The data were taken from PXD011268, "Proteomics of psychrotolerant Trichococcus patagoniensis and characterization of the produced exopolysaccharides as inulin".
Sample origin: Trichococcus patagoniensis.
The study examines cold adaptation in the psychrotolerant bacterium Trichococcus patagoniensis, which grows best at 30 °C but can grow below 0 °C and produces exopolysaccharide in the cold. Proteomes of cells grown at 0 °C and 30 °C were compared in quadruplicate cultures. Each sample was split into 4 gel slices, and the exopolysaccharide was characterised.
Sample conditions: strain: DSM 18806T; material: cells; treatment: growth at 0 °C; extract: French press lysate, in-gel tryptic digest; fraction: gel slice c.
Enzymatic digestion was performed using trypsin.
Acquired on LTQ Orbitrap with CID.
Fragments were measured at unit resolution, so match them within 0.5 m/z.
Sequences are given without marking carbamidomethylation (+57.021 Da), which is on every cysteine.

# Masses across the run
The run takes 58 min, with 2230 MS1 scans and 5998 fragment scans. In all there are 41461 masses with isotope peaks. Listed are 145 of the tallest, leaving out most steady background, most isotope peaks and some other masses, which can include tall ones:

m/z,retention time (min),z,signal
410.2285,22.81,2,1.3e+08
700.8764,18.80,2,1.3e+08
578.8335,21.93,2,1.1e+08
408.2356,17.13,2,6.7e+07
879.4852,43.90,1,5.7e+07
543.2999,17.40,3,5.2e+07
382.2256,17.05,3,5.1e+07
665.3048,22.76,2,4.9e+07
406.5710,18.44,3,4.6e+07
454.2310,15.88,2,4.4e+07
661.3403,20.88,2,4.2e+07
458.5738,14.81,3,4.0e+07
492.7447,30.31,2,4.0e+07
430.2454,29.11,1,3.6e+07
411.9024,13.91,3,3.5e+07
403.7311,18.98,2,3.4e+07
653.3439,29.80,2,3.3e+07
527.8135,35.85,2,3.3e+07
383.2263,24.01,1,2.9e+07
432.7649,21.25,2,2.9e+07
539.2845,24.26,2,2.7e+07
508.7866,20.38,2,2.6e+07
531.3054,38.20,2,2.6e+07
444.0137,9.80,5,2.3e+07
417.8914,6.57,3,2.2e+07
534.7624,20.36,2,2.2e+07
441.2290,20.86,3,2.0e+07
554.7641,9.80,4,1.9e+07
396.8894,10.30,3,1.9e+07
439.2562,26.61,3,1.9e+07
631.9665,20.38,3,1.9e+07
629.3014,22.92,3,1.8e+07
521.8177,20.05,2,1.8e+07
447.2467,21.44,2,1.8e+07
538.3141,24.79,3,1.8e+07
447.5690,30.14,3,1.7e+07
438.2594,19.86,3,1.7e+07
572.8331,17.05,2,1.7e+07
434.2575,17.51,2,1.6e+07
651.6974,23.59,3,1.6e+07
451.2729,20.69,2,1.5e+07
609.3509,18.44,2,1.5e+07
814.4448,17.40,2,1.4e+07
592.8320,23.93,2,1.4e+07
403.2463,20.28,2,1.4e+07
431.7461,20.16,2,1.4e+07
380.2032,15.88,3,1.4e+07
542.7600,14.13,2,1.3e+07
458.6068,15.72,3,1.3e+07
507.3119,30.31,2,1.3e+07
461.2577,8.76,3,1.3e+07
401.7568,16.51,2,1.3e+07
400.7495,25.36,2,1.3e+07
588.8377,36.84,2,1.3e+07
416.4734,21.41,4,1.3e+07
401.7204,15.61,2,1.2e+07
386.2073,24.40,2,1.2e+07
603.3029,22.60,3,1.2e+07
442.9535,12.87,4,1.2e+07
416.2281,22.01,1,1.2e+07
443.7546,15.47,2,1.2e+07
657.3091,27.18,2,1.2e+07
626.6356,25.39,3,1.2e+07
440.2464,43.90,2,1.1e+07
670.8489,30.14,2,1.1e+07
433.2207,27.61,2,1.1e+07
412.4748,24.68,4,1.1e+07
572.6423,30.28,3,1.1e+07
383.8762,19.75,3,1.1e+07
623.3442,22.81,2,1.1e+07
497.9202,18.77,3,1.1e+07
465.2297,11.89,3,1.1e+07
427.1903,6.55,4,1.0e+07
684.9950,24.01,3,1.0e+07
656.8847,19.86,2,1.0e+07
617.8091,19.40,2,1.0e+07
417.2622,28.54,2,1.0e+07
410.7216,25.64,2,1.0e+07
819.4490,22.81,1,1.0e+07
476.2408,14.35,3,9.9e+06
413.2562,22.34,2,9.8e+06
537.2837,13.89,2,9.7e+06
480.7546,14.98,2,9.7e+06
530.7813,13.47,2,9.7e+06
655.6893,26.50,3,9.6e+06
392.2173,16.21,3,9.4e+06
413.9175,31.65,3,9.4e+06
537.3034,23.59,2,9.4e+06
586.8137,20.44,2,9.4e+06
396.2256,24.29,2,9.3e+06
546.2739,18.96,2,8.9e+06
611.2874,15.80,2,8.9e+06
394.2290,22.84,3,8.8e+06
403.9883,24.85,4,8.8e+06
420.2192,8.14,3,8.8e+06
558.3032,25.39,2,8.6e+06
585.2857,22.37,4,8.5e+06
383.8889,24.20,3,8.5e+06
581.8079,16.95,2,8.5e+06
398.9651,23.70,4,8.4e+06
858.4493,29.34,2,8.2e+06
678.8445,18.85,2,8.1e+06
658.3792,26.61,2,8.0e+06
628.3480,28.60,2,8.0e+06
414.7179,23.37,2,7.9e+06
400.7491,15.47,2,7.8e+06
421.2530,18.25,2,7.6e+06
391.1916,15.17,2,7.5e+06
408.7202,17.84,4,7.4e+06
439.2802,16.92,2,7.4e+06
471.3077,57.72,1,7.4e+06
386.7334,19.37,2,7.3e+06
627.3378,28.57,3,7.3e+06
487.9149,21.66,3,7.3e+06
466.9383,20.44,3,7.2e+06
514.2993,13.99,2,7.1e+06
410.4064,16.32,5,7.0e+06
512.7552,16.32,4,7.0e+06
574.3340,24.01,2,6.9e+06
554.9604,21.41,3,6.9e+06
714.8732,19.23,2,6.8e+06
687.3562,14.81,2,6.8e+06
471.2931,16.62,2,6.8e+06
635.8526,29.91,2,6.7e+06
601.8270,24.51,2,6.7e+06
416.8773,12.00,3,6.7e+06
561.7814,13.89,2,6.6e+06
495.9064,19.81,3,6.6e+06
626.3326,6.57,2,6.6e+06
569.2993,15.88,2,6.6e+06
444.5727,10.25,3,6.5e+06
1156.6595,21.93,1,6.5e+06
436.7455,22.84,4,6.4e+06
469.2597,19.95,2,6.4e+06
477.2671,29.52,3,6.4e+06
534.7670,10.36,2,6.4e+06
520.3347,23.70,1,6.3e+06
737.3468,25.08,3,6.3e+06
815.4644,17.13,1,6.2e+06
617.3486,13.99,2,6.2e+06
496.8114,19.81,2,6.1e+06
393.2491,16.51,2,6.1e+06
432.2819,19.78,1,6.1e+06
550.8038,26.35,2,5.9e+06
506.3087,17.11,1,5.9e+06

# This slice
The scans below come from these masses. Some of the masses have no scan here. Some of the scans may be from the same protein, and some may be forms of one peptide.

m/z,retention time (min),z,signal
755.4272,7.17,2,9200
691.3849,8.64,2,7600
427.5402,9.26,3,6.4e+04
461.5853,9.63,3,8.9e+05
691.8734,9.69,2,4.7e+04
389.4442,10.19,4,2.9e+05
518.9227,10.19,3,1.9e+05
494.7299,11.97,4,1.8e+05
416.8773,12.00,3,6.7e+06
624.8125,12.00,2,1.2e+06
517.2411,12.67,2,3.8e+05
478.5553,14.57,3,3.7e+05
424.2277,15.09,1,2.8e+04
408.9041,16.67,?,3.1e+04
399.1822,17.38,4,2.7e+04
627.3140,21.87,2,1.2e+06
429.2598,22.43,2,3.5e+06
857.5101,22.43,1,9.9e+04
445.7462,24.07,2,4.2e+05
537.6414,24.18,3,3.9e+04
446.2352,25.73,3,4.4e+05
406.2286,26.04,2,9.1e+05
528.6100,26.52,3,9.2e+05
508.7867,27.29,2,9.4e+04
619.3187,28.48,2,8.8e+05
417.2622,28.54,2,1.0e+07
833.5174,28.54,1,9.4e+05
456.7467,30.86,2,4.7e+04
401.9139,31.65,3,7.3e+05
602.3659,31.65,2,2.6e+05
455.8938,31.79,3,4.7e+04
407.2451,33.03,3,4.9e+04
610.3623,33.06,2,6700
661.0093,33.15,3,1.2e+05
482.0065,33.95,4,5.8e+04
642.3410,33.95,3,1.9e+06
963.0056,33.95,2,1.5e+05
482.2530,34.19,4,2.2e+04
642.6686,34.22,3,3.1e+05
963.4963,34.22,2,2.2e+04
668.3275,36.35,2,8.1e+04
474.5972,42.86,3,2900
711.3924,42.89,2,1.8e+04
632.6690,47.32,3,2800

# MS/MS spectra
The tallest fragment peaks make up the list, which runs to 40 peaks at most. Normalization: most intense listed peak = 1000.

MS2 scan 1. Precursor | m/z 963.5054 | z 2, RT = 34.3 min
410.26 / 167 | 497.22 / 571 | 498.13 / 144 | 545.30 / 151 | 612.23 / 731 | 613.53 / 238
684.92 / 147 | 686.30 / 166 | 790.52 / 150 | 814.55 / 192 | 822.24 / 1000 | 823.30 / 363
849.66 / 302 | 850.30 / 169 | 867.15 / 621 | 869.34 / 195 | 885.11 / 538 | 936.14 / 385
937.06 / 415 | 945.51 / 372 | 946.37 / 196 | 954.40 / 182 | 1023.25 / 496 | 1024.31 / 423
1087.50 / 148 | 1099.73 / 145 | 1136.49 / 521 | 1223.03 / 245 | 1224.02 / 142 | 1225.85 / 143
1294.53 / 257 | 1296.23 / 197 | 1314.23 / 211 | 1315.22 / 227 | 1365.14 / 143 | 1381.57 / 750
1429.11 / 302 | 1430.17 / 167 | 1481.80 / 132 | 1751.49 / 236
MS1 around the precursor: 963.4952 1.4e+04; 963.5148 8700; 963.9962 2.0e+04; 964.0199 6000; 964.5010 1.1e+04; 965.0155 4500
Marked peaks: {"y4": 497.22, "y5": 612.23, "y7": 822.24, "y8": 936.14, "y9": 1023.25, "y10": 1136.49, "y12": 1294.53, "y13": 1381.57, "y15++": 814.55, "y16++": 849.66, "b5": 545.30, "b8": 790.52, "b17": 1751.49, "b7-NH3": 686.30, "b11-NH3": 1087.50, "prec-H2O++": 954.40, "y4 M+1": 498.13, "y7 M+1": 823.30}
Shortlist:
* NIAFVSASLSNPIN[Deamidated]GQHR (confidence 95%)
Source protein: Catabolite control protein A (C8U37_109115, A0A2T5IKK2)

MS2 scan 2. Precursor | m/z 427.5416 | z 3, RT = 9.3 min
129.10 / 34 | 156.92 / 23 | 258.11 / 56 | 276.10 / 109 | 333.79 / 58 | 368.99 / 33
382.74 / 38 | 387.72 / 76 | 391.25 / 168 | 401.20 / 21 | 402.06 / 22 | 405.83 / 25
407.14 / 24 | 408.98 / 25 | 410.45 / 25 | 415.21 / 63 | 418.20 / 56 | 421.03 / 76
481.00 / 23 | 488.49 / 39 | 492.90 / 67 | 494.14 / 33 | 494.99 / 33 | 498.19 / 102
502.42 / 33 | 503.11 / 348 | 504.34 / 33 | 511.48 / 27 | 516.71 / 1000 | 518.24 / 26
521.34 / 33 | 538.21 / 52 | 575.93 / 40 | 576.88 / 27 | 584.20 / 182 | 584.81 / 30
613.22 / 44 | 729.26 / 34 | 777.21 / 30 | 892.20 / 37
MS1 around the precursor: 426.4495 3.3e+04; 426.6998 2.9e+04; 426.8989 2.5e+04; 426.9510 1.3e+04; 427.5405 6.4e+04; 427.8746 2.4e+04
Marked peaks: {"y2": 276.10, "y8++": 503.11, "y9++": 584.20, "y2-H2O": 258.11, "y3 or b3": 391.25}
Shortlist:
* IM[Dioxidation]NKEEIDEK (confidence 85%)
Source protein: Catabolite control protein A (C8U37_109115, A0A2T5IKK2)

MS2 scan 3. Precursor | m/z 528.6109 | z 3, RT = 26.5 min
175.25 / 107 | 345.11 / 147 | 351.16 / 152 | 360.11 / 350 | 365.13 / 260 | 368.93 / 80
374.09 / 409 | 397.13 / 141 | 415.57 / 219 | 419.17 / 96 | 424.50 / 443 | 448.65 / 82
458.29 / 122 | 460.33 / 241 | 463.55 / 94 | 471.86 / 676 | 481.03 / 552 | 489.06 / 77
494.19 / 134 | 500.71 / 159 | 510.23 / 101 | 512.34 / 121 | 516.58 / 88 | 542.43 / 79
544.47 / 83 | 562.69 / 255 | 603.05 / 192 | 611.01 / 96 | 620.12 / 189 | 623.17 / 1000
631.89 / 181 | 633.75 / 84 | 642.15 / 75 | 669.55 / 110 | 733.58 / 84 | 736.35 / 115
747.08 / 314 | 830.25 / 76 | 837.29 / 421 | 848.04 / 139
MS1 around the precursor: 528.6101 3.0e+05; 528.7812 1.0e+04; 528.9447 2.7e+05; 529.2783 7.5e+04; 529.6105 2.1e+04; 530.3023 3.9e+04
Marked peaks: {"y3": 345.11, "y4": 460.33, "y5": 623.17, "y6": 736.35, "y6++": 368.93, "y7": 837.29, "y7++": 419.17, "b6": 747.08, "b6++": 374.09, "b7++": 424.50, "b8++": 481.03, "b9++": 562.69, "b10++": 620.12, "b6-H2O++": 365.13, "b7-H2O": 830.25, "b7-H2O++": 415.57}
Shortlist:
* M[Oxidation]EKQTITIYDVAR (confidence 99%)
Source protein: Catabolite control protein A (C8U37_109115, A0A2T5IKK2)

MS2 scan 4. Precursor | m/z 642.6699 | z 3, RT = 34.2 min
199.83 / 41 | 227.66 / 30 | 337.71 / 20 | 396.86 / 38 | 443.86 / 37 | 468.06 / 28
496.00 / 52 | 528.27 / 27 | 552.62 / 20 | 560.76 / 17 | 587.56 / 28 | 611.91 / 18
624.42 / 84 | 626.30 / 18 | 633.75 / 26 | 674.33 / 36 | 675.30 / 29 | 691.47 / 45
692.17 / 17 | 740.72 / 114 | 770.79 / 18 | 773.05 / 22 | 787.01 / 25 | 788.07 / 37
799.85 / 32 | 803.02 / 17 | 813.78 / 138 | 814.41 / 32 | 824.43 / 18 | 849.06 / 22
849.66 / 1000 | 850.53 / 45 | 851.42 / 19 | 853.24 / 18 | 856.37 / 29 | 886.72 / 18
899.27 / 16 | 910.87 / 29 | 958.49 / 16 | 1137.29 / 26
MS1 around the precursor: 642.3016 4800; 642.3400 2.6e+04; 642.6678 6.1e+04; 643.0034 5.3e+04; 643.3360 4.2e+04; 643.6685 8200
Marked peaks: {"y13++": 691.47, "y14++": 740.72, "y15++": 814.41, "y16++": 849.66, "b10++": 496.00, "b5-NH3": 528.27}
Shortlist:
* NIAFVSASLSNPIN[Deamidated]GQHR (confidence 50%)
* NIAFVSASLSNPINGQ[Deamidated]HR (confidence 10%)
Positional isomers that this scan does not fully resolve.
Source protein: Catabolite control protein A (C8U37_109115, A0A2T5IKK2), if the peptide is right

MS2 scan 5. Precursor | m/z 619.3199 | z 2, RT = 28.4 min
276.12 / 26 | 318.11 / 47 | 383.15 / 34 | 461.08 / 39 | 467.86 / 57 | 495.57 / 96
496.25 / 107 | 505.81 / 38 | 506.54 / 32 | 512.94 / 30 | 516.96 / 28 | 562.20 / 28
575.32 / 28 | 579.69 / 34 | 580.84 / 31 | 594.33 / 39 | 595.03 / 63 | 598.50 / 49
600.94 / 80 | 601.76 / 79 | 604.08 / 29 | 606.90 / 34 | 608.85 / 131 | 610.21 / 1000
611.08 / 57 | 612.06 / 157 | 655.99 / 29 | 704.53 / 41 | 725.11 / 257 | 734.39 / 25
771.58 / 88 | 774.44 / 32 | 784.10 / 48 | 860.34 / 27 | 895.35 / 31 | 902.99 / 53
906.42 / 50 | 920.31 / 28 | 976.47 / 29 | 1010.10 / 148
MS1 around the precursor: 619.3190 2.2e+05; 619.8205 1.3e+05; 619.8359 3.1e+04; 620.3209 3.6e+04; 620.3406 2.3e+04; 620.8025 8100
Marked peaks: {"y3": 318.11, "y5": 612.06, "y6": 725.11, "y8": 895.35, "y9": 1010.10, "b5": 512.94, "b8": 920.31, "y5-NH3": 595.03, "b4-NH3": 383.15, "prec-H2O++": 610.21}
Shortlist:
* QVDGIIYMGNK (confidence 99%)
Source protein: Catabolite control protein A (C8U37_109115, A0A2T5IKK2)

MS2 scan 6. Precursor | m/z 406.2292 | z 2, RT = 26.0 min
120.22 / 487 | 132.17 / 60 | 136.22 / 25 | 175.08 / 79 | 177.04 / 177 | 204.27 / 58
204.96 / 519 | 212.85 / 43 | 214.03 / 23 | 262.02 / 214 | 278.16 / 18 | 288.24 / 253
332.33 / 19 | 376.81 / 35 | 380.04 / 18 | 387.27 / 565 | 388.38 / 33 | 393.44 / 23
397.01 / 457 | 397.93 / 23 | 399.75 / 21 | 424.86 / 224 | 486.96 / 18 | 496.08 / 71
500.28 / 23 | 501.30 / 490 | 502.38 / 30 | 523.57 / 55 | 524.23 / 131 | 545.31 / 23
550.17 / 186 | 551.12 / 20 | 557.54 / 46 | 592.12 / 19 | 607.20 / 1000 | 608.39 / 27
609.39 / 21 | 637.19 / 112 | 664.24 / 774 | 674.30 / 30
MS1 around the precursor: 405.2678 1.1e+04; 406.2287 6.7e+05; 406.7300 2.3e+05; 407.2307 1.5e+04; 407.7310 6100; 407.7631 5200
Marked peaks: {"y1": 175.08, "y2": 288.24, "y3": 387.27, "y4": 550.17, "y5": 607.20, "y6": 664.24, "b2": 204.96, "b3": 262.02, "b4": 424.86, "b5": 524.23, "b6": 637.19, "a2": 177.04, "a5": 496.08, "prec-H2O++": 397.01, "y3 M+1": 388.38, "y4 M+1": 551.12, "y5 M+1": 608.39}
Shortlist:
* FGGYVLR (confidence 99%)
Source protein: Phosphoglucosamine mutase (glmM, A0A2T5INY0)

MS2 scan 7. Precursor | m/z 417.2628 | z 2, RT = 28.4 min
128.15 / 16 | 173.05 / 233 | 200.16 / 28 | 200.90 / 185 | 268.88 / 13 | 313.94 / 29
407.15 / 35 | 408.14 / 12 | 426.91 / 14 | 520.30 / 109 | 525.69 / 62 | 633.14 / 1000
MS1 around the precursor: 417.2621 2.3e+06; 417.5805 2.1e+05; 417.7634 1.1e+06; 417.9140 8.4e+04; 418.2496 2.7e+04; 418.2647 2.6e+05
Marked peaks: {"y3": 407.15, "y4": 520.30, "y5": 633.14, "b2": 200.90, "b3": 313.94, "a2": 173.05, "y3 M+1": 408.14}
Shortlist:
* SIILPYK (confidence 98%)
Source protein: Catabolite control protein A (C8U37_109115, A0A2T5IKK2)

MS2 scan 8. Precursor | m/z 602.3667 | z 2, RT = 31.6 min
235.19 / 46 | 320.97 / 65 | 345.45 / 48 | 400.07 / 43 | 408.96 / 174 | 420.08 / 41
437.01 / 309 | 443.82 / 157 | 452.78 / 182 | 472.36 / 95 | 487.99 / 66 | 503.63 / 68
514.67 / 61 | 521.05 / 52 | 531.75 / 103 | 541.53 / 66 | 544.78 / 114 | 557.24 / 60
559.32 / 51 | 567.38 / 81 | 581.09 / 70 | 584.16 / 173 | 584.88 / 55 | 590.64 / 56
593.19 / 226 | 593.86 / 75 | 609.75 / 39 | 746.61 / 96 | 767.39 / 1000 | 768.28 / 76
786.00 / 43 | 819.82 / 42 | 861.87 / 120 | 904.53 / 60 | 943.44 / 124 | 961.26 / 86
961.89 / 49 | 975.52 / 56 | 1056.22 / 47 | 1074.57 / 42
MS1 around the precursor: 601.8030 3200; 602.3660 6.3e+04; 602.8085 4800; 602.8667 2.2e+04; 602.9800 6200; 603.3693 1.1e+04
Marked peaks: {"y5": 557.24, "y7": 767.39, "y8": 904.53, "y8++": 452.78, "y9": 975.52, "y10++": 544.78, "b4": 437.01, "a4": 408.96, "prec-H2O++": 593.19, "y7 M+1": 768.28}
Shortlist:
* DIAHPLVLVAR (confidence 99%)
Source protein: Phosphoglucosamine mutase (glmM, A0A2T5INY0)

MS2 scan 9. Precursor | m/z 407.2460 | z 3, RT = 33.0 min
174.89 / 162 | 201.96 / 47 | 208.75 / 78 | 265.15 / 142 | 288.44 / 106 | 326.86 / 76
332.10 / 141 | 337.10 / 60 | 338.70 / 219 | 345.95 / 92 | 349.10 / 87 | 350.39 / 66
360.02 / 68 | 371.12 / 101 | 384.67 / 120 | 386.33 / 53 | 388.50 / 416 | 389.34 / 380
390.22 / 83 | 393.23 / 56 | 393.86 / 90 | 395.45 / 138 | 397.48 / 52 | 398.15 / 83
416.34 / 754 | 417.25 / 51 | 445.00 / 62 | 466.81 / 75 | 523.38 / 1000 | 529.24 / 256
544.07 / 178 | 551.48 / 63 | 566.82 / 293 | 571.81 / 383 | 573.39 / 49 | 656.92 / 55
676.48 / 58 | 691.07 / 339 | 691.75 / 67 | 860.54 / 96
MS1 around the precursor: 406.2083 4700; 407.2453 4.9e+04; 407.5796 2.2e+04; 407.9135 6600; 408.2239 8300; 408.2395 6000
Marked peaks: {"y3": 416.34, "y3++": 208.75, "y4": 529.24, "y4++": 265.15, "y5": 676.48, "y5++": 338.70, "y7": 860.54, "y9+++": 349.10, "y10++": 566.82, "b4": 360.02, "b6": 544.07, "b7": 691.07, "b7++": 345.95, "b9++": 466.81, "y3-H2O": 398.15, "b7-H2O++": 337.10, "b8-H2O++": 393.86, "a4": 332.10, "b2 or y1": 174.89, "y9++ or b10++": 523.38, "y3 M+1": 417.25}
Shortlist:
* SSGKIAFLQLR (confidence 99%)
Source protein: Asparagine--tRNA ligase (asnS, A0A2T5ILL7)

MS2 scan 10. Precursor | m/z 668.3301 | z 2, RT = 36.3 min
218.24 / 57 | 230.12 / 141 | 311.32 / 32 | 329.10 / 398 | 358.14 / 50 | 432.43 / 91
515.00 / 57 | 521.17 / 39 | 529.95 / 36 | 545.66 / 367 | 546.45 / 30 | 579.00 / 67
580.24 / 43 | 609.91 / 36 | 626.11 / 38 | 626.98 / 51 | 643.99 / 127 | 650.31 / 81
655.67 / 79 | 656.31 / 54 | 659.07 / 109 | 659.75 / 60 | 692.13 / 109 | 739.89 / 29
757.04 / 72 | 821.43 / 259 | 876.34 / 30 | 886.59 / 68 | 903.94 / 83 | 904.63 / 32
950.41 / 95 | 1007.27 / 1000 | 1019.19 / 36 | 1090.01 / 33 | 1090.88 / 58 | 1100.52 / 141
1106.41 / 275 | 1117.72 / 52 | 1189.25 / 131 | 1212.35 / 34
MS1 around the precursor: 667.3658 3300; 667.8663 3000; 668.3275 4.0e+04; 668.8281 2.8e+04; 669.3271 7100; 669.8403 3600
Marked peaks: {"y5": 579.00, "y6": 692.13, "y7": 821.43, "y8": 950.41, "y9": 1007.27, "y10": 1106.41, "b2": 230.12, "b3": 329.10, "b5": 515.00, "b6": 643.99, "b7": 757.04, "b8": 903.94, "b9": 1019.19, "b11": 1189.25, "b6-H2O": 626.11, "b6-NH3": 626.98, "a4": 358.14, "a8": 876.34, "prec-H2O++": 659.07}
Shortlist:
* NDVGEELFDVAK (confidence 99%)
Source protein: Asparagine--tRNA ligase (asnS, A0A2T5ILL7)

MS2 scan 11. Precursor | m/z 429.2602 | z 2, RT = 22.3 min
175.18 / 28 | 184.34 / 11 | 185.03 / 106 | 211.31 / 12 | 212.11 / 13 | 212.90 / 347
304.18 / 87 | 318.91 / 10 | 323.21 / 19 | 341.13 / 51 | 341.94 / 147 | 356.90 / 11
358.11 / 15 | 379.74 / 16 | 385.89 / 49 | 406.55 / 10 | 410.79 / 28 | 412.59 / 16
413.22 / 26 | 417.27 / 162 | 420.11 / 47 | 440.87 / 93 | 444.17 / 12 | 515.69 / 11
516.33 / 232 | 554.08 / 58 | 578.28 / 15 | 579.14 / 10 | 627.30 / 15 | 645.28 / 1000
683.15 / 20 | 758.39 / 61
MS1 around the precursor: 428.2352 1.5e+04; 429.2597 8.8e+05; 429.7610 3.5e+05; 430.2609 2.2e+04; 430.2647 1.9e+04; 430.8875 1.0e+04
Marked peaks: {"y1": 175.18, "y2": 304.18, "y3": 417.27, "y4": 516.33, "y5": 645.28, "y6": 758.39, "b2": 212.90, "b3": 341.94, "b5": 554.08, "a2": 185.03, "a4": 413.22, "prec-H2O++": 420.11}
Shortlist:
* VLEVIER (confidence 99%)
Source protein: Catabolite control protein A (C8U37_109115, A0A2T5IKK2)

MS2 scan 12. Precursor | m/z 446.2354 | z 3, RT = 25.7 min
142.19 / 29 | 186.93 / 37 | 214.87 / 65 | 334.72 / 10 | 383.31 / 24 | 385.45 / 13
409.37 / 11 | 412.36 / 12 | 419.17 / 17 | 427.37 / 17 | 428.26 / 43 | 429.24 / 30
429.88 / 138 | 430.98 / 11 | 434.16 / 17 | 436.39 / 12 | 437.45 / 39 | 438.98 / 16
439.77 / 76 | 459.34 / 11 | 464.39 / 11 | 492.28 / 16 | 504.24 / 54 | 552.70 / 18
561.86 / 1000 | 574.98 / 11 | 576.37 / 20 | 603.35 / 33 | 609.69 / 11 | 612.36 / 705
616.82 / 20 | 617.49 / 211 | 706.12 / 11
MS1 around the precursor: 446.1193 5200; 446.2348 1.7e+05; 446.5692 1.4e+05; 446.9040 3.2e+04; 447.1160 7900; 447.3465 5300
Marked peaks: {"y6++": 383.31, "y7++": 439.77, "y8++": 504.24, "y9++": 561.86, "y10++": 612.36, "y10-H2O++": 603.35}
Shortlist:
* ITDELRAEFSR (confidence 98%)
Source protein: Catabolite control protein A (C8U37_109115, A0A2T5IKK2)

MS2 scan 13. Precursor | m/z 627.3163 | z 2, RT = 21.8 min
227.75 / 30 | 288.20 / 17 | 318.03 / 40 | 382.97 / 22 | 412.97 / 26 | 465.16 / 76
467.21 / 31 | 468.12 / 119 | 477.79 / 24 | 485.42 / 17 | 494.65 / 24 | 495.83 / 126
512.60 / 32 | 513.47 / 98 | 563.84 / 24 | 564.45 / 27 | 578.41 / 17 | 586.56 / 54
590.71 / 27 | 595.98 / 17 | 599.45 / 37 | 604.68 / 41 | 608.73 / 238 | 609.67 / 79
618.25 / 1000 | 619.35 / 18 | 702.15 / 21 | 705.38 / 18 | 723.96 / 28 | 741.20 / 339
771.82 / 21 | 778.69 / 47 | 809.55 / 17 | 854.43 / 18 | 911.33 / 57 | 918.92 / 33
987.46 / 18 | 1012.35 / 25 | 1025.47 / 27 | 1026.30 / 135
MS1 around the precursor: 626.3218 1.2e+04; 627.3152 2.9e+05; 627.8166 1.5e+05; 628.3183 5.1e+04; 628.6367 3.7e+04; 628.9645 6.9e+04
Relative to scan 5, this peptide measures about 15.99 Da heavier. The peaks in common include scan 5's y3. Shifted by that mass: that scan's y6 to 741.20, y8 to 911.33, y9 to 1026.30.
Marked peaks: {"y3": 318.03, "y4": 465.16, "y6": 741.20, "y8": 911.33, "y9": 1026.30, "b4-NH3": 382.97, "y9++ or b5": 513.47, "prec-H2O++": 618.25}
Shortlist:
* QVDGIIYM[Oxidation]GNK (confidence 99%)
Source protein: Catabolite control protein A (C8U37_109115, A0A2T5IKK2)

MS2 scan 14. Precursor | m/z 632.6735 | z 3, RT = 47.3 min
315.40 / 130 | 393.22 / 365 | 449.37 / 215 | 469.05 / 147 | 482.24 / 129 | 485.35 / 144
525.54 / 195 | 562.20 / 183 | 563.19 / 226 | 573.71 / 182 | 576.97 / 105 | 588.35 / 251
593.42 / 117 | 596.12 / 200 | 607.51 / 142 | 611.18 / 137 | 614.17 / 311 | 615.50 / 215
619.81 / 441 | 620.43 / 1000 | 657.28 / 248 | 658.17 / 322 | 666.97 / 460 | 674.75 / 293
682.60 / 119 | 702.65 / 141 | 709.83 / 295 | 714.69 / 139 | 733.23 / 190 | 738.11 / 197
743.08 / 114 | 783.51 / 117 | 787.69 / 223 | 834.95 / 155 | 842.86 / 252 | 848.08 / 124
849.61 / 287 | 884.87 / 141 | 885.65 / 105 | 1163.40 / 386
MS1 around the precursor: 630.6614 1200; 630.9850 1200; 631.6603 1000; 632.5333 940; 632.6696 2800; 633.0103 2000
Marked peaks: {"y3": 393.22, "y5": 563.19, "y6": 620.43, "y7": 733.23, "y11++": 611.18, "b5": 562.20, "b10": 1163.40, "b12++": 666.97, "b13++": 702.65, "b6-H2O": 657.28, "b12-H2O++": 658.17}
Shortlist:
* LTSIM[Oxidation]LPLYDIGAVAM[Oxidation]R (confidence 99%)
Source protein: Catabolite control protein A (C8U37_109115, A0A2T5IKK2)

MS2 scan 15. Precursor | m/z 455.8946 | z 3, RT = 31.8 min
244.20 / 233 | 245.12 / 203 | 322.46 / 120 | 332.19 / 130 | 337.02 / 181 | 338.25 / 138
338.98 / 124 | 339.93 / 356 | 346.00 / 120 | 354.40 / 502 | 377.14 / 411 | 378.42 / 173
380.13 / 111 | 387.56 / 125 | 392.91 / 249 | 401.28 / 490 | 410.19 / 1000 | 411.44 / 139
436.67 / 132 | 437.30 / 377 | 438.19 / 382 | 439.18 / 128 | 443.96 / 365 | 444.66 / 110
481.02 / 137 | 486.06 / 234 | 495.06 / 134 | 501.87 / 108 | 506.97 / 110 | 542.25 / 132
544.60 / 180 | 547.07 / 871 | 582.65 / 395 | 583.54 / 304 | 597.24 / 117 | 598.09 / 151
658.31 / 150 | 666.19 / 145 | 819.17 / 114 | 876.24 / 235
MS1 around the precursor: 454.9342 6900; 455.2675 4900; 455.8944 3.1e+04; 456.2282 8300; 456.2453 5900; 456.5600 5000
Marked peaks: {"y3": 377.14, "y5": 547.07, "y10++": 597.24, "b3": 244.20, "b6++": 346.00, "b7": 819.17, "b7++": 410.19, "b8": 876.24, "b9++": 495.06, "b10++": 544.60, "b7-H2O++": 401.28}
Shortlist:
* DGAHYFQGIVMK (confidence 99%)
Source protein: Asparagine--tRNA ligase (asnS, A0A2T5ILL7)

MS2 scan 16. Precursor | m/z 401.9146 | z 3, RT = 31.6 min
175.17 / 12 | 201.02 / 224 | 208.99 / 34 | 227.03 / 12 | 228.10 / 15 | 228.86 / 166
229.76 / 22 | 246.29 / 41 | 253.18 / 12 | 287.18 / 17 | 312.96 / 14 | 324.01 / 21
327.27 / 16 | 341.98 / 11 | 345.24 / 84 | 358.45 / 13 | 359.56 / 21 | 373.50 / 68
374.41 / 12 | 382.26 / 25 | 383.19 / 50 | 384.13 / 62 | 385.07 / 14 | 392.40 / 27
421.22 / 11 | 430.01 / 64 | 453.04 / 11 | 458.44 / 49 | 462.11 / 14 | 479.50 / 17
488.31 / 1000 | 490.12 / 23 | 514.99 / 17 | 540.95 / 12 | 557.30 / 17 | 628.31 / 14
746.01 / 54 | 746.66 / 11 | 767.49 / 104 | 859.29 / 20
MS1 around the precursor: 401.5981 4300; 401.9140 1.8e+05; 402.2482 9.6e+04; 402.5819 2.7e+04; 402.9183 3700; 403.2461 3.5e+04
Marked peaks: {"y2": 246.29, "y3": 345.24, "y4": 458.44, "y7": 767.49, "y7++": 384.13, "y9++": 488.31, "b6++": 324.01, "b8": 859.29, "a2": 201.02}
Shortlist:
* DIAHPLVLVAR (confidence 99%)
Source protein: Phosphoglucosamine mutase (glmM, A0A2T5INY0)

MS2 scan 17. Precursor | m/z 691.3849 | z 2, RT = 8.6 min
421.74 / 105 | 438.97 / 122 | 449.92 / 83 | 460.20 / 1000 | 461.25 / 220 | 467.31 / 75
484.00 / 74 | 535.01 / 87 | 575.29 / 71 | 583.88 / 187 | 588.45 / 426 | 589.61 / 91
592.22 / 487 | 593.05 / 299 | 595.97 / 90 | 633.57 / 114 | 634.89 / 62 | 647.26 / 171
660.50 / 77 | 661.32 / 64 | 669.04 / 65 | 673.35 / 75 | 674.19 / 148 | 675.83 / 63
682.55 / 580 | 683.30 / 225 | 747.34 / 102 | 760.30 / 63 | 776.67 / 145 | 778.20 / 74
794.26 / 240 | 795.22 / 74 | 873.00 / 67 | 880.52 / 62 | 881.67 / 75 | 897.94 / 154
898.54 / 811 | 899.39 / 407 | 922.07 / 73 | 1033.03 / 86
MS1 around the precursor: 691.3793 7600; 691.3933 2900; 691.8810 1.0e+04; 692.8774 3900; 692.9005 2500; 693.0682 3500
Marked peaks: {"y4": 460.20, "y5": 588.45, "y8": 898.54, "y8++": 449.92, "y11++": 592.22, "b8": 794.26, "y8-H2O": 880.52, "b5-NH3": 467.31, "prec-H2O++": 682.55, "y4 M+1": 461.25, "y5 M+1": 589.61, "b8 M+1": 795.22, "y8 M+1": 899.39}
Shortlist:
* VVNGNPNVKPSTR (confidence 90%)
Source protein: Catabolite control protein A (C8U37_109115, A0A2T5IKK2)

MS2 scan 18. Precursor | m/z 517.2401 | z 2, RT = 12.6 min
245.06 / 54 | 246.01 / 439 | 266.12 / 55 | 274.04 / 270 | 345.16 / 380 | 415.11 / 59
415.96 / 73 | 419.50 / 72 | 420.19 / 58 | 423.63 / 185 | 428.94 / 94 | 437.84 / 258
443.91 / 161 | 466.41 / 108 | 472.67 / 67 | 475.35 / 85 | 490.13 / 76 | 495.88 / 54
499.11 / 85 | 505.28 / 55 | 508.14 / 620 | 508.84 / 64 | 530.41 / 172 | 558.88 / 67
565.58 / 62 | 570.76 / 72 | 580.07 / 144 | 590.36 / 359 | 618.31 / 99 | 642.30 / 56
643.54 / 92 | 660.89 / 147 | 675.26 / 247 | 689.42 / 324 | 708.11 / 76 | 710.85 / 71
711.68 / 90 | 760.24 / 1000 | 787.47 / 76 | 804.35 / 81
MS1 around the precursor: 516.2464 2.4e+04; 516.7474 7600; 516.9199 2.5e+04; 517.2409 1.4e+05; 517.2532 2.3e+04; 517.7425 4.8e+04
Marked peaks: {"y4": 475.35, "y5": 590.36, "y6": 689.42, "y7": 760.24, "b2": 274.04, "b3": 345.16, "a2": 246.01, "prec-H2O++": 508.14}
Shortlist:
* CIAVDENGR (confidence 95%)
Source protein: Phosphoglucosamine mutase (glmM, A0A2T5INY0)

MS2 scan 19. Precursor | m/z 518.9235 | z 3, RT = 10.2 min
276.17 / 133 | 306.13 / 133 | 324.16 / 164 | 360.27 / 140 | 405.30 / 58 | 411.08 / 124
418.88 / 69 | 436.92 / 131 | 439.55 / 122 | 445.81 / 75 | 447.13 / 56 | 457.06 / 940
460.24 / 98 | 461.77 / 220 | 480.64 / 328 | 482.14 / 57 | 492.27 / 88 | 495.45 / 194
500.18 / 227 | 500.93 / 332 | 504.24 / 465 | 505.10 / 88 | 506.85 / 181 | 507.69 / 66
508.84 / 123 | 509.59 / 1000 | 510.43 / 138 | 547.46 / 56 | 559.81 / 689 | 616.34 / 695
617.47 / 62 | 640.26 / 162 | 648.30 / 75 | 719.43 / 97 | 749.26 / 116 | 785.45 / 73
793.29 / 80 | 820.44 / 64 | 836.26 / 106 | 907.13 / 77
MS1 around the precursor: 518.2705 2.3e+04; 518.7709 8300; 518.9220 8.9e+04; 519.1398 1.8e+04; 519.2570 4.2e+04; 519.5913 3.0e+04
Marked peaks: {"y2": 276.17, "y3": 405.30, "y5": 648.30, "y6": 719.43, "y6++": 360.27, "y8++": 460.24, "y10++": 559.81, "y11++": 616.34, "y12+++": 457.06, "y13+++": 480.64, "b3": 324.16, "b8": 836.26, "b8++": 418.88, "b12++": 640.26, "b3-H2O": 306.13}
Shortlist:
* DAHIAQAEADKETR (confidence 99%)
Source protein: Flotillin (C8U37_10422, A0A2T5INH4)

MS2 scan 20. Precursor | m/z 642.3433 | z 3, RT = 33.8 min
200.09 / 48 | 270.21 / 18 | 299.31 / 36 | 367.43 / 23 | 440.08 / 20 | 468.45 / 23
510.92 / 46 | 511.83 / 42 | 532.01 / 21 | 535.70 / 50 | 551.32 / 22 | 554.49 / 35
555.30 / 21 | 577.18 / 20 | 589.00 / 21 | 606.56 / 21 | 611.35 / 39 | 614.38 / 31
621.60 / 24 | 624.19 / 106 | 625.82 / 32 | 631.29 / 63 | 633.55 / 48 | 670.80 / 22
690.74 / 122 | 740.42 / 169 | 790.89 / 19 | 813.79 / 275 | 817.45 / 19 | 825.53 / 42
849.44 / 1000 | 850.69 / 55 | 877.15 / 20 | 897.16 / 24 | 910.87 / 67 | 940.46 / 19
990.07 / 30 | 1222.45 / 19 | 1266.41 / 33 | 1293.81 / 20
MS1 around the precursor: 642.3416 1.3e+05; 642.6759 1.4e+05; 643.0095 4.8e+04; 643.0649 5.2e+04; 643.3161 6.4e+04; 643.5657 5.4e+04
Marked peaks: {"y3": 440.08, "y5": 611.35, "y8++": 468.45, "y12": 1293.81, "y13++": 690.74, "y14++": 740.42, "y15++": 813.79, "y16++": 849.44, "b3": 299.31, "y17-H2O++": 897.16, "b6-H2O": 614.38, "a2": 200.09}
Shortlist:
* NIAFVSASLSNPINGQHR (confidence 99%)
Source protein: Catabolite control protein A (C8U37_109115, A0A2T5IKK2)

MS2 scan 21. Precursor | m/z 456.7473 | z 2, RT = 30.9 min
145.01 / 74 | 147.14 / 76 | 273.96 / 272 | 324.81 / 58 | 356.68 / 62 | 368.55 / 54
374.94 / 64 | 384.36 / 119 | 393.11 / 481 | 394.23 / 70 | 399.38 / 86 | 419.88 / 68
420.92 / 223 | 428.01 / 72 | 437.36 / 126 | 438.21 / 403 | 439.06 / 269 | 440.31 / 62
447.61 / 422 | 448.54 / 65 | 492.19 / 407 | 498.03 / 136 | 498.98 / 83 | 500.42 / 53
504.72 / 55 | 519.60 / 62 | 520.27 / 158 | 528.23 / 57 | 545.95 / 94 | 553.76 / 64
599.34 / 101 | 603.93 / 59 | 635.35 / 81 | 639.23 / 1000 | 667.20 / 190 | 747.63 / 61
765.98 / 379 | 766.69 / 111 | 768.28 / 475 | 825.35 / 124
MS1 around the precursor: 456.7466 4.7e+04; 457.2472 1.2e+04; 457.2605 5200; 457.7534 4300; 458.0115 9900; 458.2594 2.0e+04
Marked peaks: {"y1": 147.14, "y3": 393.11, "y4": 492.19, "y5": 639.23, "y6": 768.28, "y7": 825.35, "b2": 145.01, "b3": 273.96, "b4": 420.92, "b6": 667.20, "prec-H2O++": 447.61, "y3 M+1": 394.23}
Shortlist:
* SGEFVFVK (confidence 99%)
Source protein: Allantoinase (allB, A0A2T5ICP9)

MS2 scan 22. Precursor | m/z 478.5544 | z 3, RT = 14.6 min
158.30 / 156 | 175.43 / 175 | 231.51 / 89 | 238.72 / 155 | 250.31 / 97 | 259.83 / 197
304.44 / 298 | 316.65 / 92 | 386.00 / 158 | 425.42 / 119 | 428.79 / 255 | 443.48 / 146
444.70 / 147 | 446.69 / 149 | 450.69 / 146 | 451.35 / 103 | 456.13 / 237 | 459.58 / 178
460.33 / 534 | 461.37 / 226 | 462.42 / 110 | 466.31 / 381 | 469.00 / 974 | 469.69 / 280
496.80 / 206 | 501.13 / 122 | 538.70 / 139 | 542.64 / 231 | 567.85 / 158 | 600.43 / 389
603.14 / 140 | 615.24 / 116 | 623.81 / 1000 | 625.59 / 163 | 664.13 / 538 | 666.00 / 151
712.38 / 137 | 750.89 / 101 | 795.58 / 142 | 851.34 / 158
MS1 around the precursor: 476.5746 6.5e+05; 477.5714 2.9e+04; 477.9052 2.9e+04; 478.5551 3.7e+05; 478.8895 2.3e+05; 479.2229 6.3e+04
Marked peaks: no assignments
Shortlist: none found

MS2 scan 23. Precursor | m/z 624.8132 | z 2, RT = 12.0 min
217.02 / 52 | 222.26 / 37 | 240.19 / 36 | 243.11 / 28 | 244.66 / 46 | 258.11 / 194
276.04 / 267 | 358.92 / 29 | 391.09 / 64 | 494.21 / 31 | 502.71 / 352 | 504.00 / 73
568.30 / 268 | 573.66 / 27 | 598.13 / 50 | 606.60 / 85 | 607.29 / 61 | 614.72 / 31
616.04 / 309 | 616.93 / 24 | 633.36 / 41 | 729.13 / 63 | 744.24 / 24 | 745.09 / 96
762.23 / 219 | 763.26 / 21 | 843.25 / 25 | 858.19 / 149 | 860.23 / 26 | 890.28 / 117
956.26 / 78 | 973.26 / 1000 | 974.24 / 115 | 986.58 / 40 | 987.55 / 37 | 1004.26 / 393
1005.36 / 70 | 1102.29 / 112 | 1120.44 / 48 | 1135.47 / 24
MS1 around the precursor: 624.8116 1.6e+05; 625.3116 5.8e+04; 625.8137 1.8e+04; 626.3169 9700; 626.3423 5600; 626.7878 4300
Against scan 2, the neutral mass is about 31.99 Da lighter. The peaks in common include that scan's y2 and y8++. Moved by the same mass, divided by the ion's charge: scan 2's y9++ to 568.30.
Marked peaks: {"y2": 276.04, "y3": 391.09, "y4": 504.00, "y6": 762.23, "y7": 890.28, "y8": 1004.26, "y8++": 502.71, "y9": 1135.47, "y9++": 568.30, "b3": 358.92, "b6": 745.09, "b7": 858.19, "b8": 973.26, "b9": 1102.29, "y2-H2O": 258.11, "y6-H2O": 744.24, "b5-H2O": 598.13, "b8-NH3": 956.26, "a2": 217.02, "y6 M+1": 763.26, "b8 M+1": 974.24, "y8 M+1": 1005.36}
Shortlist:
* IMNKEEIDEK (confidence 99%)
Source protein: Catabolite control protein A (C8U37_109115, A0A2T5IKK2)

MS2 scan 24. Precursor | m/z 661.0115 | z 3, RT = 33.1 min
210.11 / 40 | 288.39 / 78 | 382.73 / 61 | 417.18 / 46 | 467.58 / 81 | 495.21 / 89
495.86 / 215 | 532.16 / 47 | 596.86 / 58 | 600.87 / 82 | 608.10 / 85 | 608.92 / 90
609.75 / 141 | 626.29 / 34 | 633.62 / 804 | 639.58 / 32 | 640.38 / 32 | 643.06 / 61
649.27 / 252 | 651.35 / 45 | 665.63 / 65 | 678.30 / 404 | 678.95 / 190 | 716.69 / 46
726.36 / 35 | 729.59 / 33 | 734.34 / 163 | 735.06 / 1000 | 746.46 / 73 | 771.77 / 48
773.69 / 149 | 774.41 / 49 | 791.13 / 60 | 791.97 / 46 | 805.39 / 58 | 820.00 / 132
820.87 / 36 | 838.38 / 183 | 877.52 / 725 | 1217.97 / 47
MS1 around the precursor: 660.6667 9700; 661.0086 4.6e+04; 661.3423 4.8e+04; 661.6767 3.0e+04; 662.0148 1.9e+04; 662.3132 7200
Marked peaks: {"y2": 288.39, "y5": 633.62, "y6": 746.46, "y8++": 495.21, "y10++": 596.86, "y11++": 678.30, "y12++": 735.06, "y14++": 820.00, "y15++": 877.52, "y6-NH3": 729.59, "b13-H2O++": 716.69}
Shortlist:
* QVDGIIYM[Oxidation]GNKITDELR (confidence 99%)
Source protein: Catabolite control protein A (C8U37_109115, A0A2T5IKK2)

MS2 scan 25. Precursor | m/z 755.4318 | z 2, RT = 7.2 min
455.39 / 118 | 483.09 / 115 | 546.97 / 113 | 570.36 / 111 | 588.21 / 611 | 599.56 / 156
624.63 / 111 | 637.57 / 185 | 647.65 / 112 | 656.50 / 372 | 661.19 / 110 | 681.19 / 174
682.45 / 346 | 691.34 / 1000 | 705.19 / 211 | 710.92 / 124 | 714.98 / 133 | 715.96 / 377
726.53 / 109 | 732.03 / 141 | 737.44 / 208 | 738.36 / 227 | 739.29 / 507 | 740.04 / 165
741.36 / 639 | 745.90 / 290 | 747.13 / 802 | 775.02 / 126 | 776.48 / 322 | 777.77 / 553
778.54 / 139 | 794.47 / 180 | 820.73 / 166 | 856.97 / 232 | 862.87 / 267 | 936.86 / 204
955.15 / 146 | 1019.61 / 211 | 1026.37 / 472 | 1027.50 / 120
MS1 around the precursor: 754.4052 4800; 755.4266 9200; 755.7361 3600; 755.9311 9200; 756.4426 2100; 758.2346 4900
Relative to scan 17, the neutral mass is about 128.09 Da heavier. The peaks in common include that scan's b8. Moved by the same mass, divided by the ion's charge: scan 17's y4 to 588.21 (y5 here), y8 to 1026.37 (y9 here), y11++ to 656.50 (y12++ here).
Marked peaks: {"y5": 588.21, "y9": 1026.37, "y12++": 656.50, "b8": 794.47, "b10": 1019.61, "b13++": 682.45, "prec-NH3++": 747.13, "y9 M+1": 1027.50}
Shortlist:
* VVNGNPNVKPSTRK (confidence 99%)
Source protein: Catabolite control protein A (C8U37_109115, A0A2T5IKK2)

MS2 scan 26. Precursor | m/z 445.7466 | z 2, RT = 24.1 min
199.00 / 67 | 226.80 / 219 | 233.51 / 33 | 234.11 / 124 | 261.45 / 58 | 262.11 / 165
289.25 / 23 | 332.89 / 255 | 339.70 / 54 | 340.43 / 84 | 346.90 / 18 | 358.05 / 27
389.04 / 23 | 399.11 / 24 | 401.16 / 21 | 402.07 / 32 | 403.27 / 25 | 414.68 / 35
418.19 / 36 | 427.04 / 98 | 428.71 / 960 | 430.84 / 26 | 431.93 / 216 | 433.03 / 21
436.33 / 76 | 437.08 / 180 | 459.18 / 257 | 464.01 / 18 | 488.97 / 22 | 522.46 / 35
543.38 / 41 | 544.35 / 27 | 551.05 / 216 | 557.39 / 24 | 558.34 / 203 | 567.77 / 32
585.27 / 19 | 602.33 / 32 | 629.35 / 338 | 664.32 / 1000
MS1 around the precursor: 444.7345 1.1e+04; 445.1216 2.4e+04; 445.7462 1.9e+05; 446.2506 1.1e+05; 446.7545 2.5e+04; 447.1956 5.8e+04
Marked peaks: {"y2": 289.25, "y3": 402.07, "y4": 459.18, "y5": 558.34, "y6": 629.35, "b2": 262.11, "b6": 602.33, "b6-NH3": 585.27, "a2": 234.11}
Shortlist:
* NFAVGLNR (confidence 99%)
Source protein: ATP-grasp domain-containing protein (C8U37_10443, A0A2T5INJ6)

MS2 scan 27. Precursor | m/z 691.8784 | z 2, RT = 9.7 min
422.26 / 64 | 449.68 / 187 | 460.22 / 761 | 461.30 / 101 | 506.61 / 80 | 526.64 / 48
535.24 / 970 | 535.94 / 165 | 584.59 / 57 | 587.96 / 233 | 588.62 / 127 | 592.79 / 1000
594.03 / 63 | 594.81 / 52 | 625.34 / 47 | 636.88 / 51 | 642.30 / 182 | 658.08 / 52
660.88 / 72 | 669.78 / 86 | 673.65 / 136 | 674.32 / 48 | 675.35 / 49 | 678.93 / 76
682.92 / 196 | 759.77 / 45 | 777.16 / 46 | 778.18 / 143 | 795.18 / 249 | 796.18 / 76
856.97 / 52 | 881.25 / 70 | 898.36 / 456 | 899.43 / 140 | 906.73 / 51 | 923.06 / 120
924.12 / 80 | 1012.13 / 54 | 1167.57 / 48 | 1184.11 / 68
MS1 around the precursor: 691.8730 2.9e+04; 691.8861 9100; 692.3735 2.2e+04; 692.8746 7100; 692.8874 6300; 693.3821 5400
Against scan 17, this peptide measures about 0.99 Da heavier. Shared peaks include that scan's y4, y5, y8 and y8++.
Marked peaks: {"y4": 460.22, "y5": 587.96, "y8": 898.36, "y8++": 449.68, "y9++": 506.61, "y10++": 535.24, "y11++": 592.79, "y12++": 642.30, "b8": 795.18, "b9": 923.06, "y8-NH3": 881.25, "b8-H2O": 777.16, "b8-NH3": 778.18, "prec-H2O++": 682.92, "y4 M+1": 461.30, "b8 M+1": 796.18, "y8 M+1": 899.43, "b9 M+1": 924.12}
Shortlist:
* VVN[Deamidated]GNPNVKPSTR (confidence 95%)
Source protein: Catabolite control protein A (C8U37_109115, A0A2T5IKK2)

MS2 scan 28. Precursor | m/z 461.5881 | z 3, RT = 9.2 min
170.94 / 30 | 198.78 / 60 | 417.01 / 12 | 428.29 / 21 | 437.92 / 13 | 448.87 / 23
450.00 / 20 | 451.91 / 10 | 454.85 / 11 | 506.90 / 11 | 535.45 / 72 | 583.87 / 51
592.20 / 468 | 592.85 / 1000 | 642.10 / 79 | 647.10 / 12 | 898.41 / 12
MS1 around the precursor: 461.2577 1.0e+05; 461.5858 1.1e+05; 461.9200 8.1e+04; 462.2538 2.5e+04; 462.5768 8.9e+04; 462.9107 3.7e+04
Same neutral mass as scan 27, in a different charge state and at about the same time. Recurring here: that scan's y10++, y11++ and y12++.
Marked peaks: {"y10++": 535.45, "y11++": 592.85, "y12++": 642.10, "y11-H2O++": 583.87}
Shortlist:
* VVN[Deamidated]GNPNVKPSTR (confidence 85%)
Source protein: Catabolite control protein A (C8U37_109115, A0A2T5IKK2)

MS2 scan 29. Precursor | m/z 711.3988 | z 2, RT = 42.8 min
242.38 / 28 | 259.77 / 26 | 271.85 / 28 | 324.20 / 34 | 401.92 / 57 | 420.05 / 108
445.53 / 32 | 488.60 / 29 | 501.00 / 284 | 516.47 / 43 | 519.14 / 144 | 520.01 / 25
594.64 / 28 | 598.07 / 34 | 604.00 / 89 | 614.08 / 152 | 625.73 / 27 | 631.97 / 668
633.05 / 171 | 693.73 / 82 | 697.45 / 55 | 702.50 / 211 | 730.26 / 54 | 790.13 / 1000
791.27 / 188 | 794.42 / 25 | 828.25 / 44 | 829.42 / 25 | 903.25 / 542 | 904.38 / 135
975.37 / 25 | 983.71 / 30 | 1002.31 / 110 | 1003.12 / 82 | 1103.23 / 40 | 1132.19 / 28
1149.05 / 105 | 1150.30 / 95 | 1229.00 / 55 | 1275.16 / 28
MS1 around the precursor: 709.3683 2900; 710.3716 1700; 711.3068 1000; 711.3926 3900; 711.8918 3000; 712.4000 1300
Marked peaks: {"y7": 790.13, "y8": 903.25, "y9": 1002.31, "y11++": 625.73, "b5": 420.05, "b6": 519.14, "b7": 631.97, "b9": 828.25, "b10": 975.37, "b11": 1103.23, "b5-H2O": 401.92, "b6-H2O": 501.00, "b7-H2O": 614.08, "a7": 604.00, "b6 M+1": 520.01, "b7 M+1": 633.05, "y7 M+1": 791.27, "b9 M+1": 829.42, "y8 M+1": 904.38, "y9 M+1": 1003.12}
Shortlist:
* GGGTFVIPVFQTAK (confidence 99%)
Source protein: Flotillin (C8U37_10422, A0A2T5INH4)

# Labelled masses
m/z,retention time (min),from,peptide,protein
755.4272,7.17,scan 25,VVNGNPNVKPSTRK,Catabolite control protein A (A0A2T5IKK2)
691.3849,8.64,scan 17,VVNGNPNVKPSTR,Catabolite control protein A (A0A2T5IKK2)
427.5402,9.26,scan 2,IM[Dioxidation]NKEEIDEK,Catabolite control protein A (A0A2T5IKK2)
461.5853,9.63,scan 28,VVN[Deamidated]GNPNVKPSTR,Catabolite control protein A (A0A2T5IKK2)
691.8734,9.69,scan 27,VVN[Deamidated]GNPNVKPSTR,Catabolite control protein A (A0A2T5IKK2)
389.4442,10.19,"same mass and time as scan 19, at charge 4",DAHIAQAEADKETR,Flotillin (A0A2T5INH4)
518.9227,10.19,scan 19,DAHIAQAEADKETR,Flotillin (A0A2T5INH4)
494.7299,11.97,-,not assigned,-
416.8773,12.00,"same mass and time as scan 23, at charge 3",IMNKEEIDEK,Catabolite control protein A (A0A2T5IKK2)
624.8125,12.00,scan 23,IMNKEEIDEK,Catabolite control protein A (A0A2T5IKK2)
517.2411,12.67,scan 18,CIAVDENGR,glmM
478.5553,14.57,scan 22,not assigned,-
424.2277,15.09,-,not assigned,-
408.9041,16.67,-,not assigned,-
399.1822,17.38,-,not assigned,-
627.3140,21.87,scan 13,QVDGIIYM[Oxidation]GNK,Catabolite control protein A (A0A2T5IKK2)
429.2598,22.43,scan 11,VLEVIER,Catabolite control protein A (A0A2T5IKK2)
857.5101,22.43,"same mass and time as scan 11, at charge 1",VLEVIER,Catabolite control protein A (A0A2T5IKK2)
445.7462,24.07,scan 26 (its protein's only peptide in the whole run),NFAVGLNR,ATP-grasp domain-containing protein (A0A2T5INJ6) (rests on one peptide)
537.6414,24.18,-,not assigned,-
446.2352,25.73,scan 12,ITDELRAEFSR,Catabolite control protein A (A0A2T5IKK2)
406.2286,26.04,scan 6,FGGYVLR,glmM
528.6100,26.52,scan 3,M[Oxidation]EKQTITIYDVAR,Catabolite control protein A (A0A2T5IKK2)
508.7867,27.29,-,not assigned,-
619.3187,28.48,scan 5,QVDGIIYMGNK,Catabolite control protein A (A0A2T5IKK2)
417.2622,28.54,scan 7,SIILPYK,Catabolite control protein A (A0A2T5IKK2)
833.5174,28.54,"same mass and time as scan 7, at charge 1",SIILPYK,Catabolite control protein A (A0A2T5IKK2)
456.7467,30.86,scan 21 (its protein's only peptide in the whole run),SGEFVFVK,allB (rests on one peptide)
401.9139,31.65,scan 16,DIAHPLVLVAR,glmM
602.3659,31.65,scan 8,DIAHPLVLVAR,glmM
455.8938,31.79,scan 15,DGAHYFQGIVMK,asnS
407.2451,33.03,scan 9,SSGKIAFLQLR,asnS
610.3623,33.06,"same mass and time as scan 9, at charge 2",SSGKIAFLQLR,asnS
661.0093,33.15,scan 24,QVDGIIYM[Oxidation]GNKITDELR,Catabolite control protein A (A0A2T5IKK2)
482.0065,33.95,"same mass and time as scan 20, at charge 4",NIAFVSASLSNPINGQHR,Catabolite control protein A (A0A2T5IKK2)
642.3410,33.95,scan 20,NIAFVSASLSNPINGQHR,Catabolite control protein A (A0A2T5IKK2)
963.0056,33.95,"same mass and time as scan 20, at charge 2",NIAFVSASLSNPINGQHR,Catabolite control protein A (A0A2T5IKK2)
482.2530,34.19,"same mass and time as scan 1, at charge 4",NIAFVSASLSNPIN[Deamidated]GQHR,Catabolite control protein A (A0A2T5IKK2)
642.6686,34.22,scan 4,NIAFVSASLSNPIN[Deamidated]GQHR (only a guess),"Catabolite control protein A (A0A2T5IKK2), if the peptide is right"
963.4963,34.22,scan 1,NIAFVSASLSNPIN[Deamidated]GQHR,Catabolite control protein A (A0A2T5IKK2)
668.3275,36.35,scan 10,NDVGEELFDVAK,asnS
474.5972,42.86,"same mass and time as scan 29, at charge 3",GGGTFVIPVFQTAK,Flotillin (A0A2T5INH4)
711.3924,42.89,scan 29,GGGTFVIPVFQTAK,Flotillin (A0A2T5INH4)
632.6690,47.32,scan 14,LTSIM[Oxidation]LPLYDIGAVAM[Oxidation]R,Catabolite control protein A (A0A2T5IKK2)

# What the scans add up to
- Scans 1, 2, 3, 5, 7, 11, 12, 13, 14, 17, 20, 23, 24, 25, 27 and 28: 11 peptides of Catabolite control protein A (C8U37_109115, A0A2T5IKK2). These scans cover residues 1-13, 25-38, 40-46, 119-140, 182-199, 288-304 and 309-325 of its 336 residues. Scan 4 may belong here too.
- Scans 6, 8, 16 and 18: 3 peptides of Phosphoglucosamine mutase (glmM, A0A2T5INY0). These scans cover residues 29-35, 40-50 and 249-257 of its 450 residues.
- Scans 9, 10 and 15: 3 peptides of Asparagine--tRNA ligase (asnS, A0A2T5ILL7). These scans cover residues 23-57 of its 427 residues.
- Scans 19 and 29: 2 peptides of Flotillin (C8U37_10422, A0A2T5INH4). These scans cover residues 65-78 and 213-226 of its 503 residues.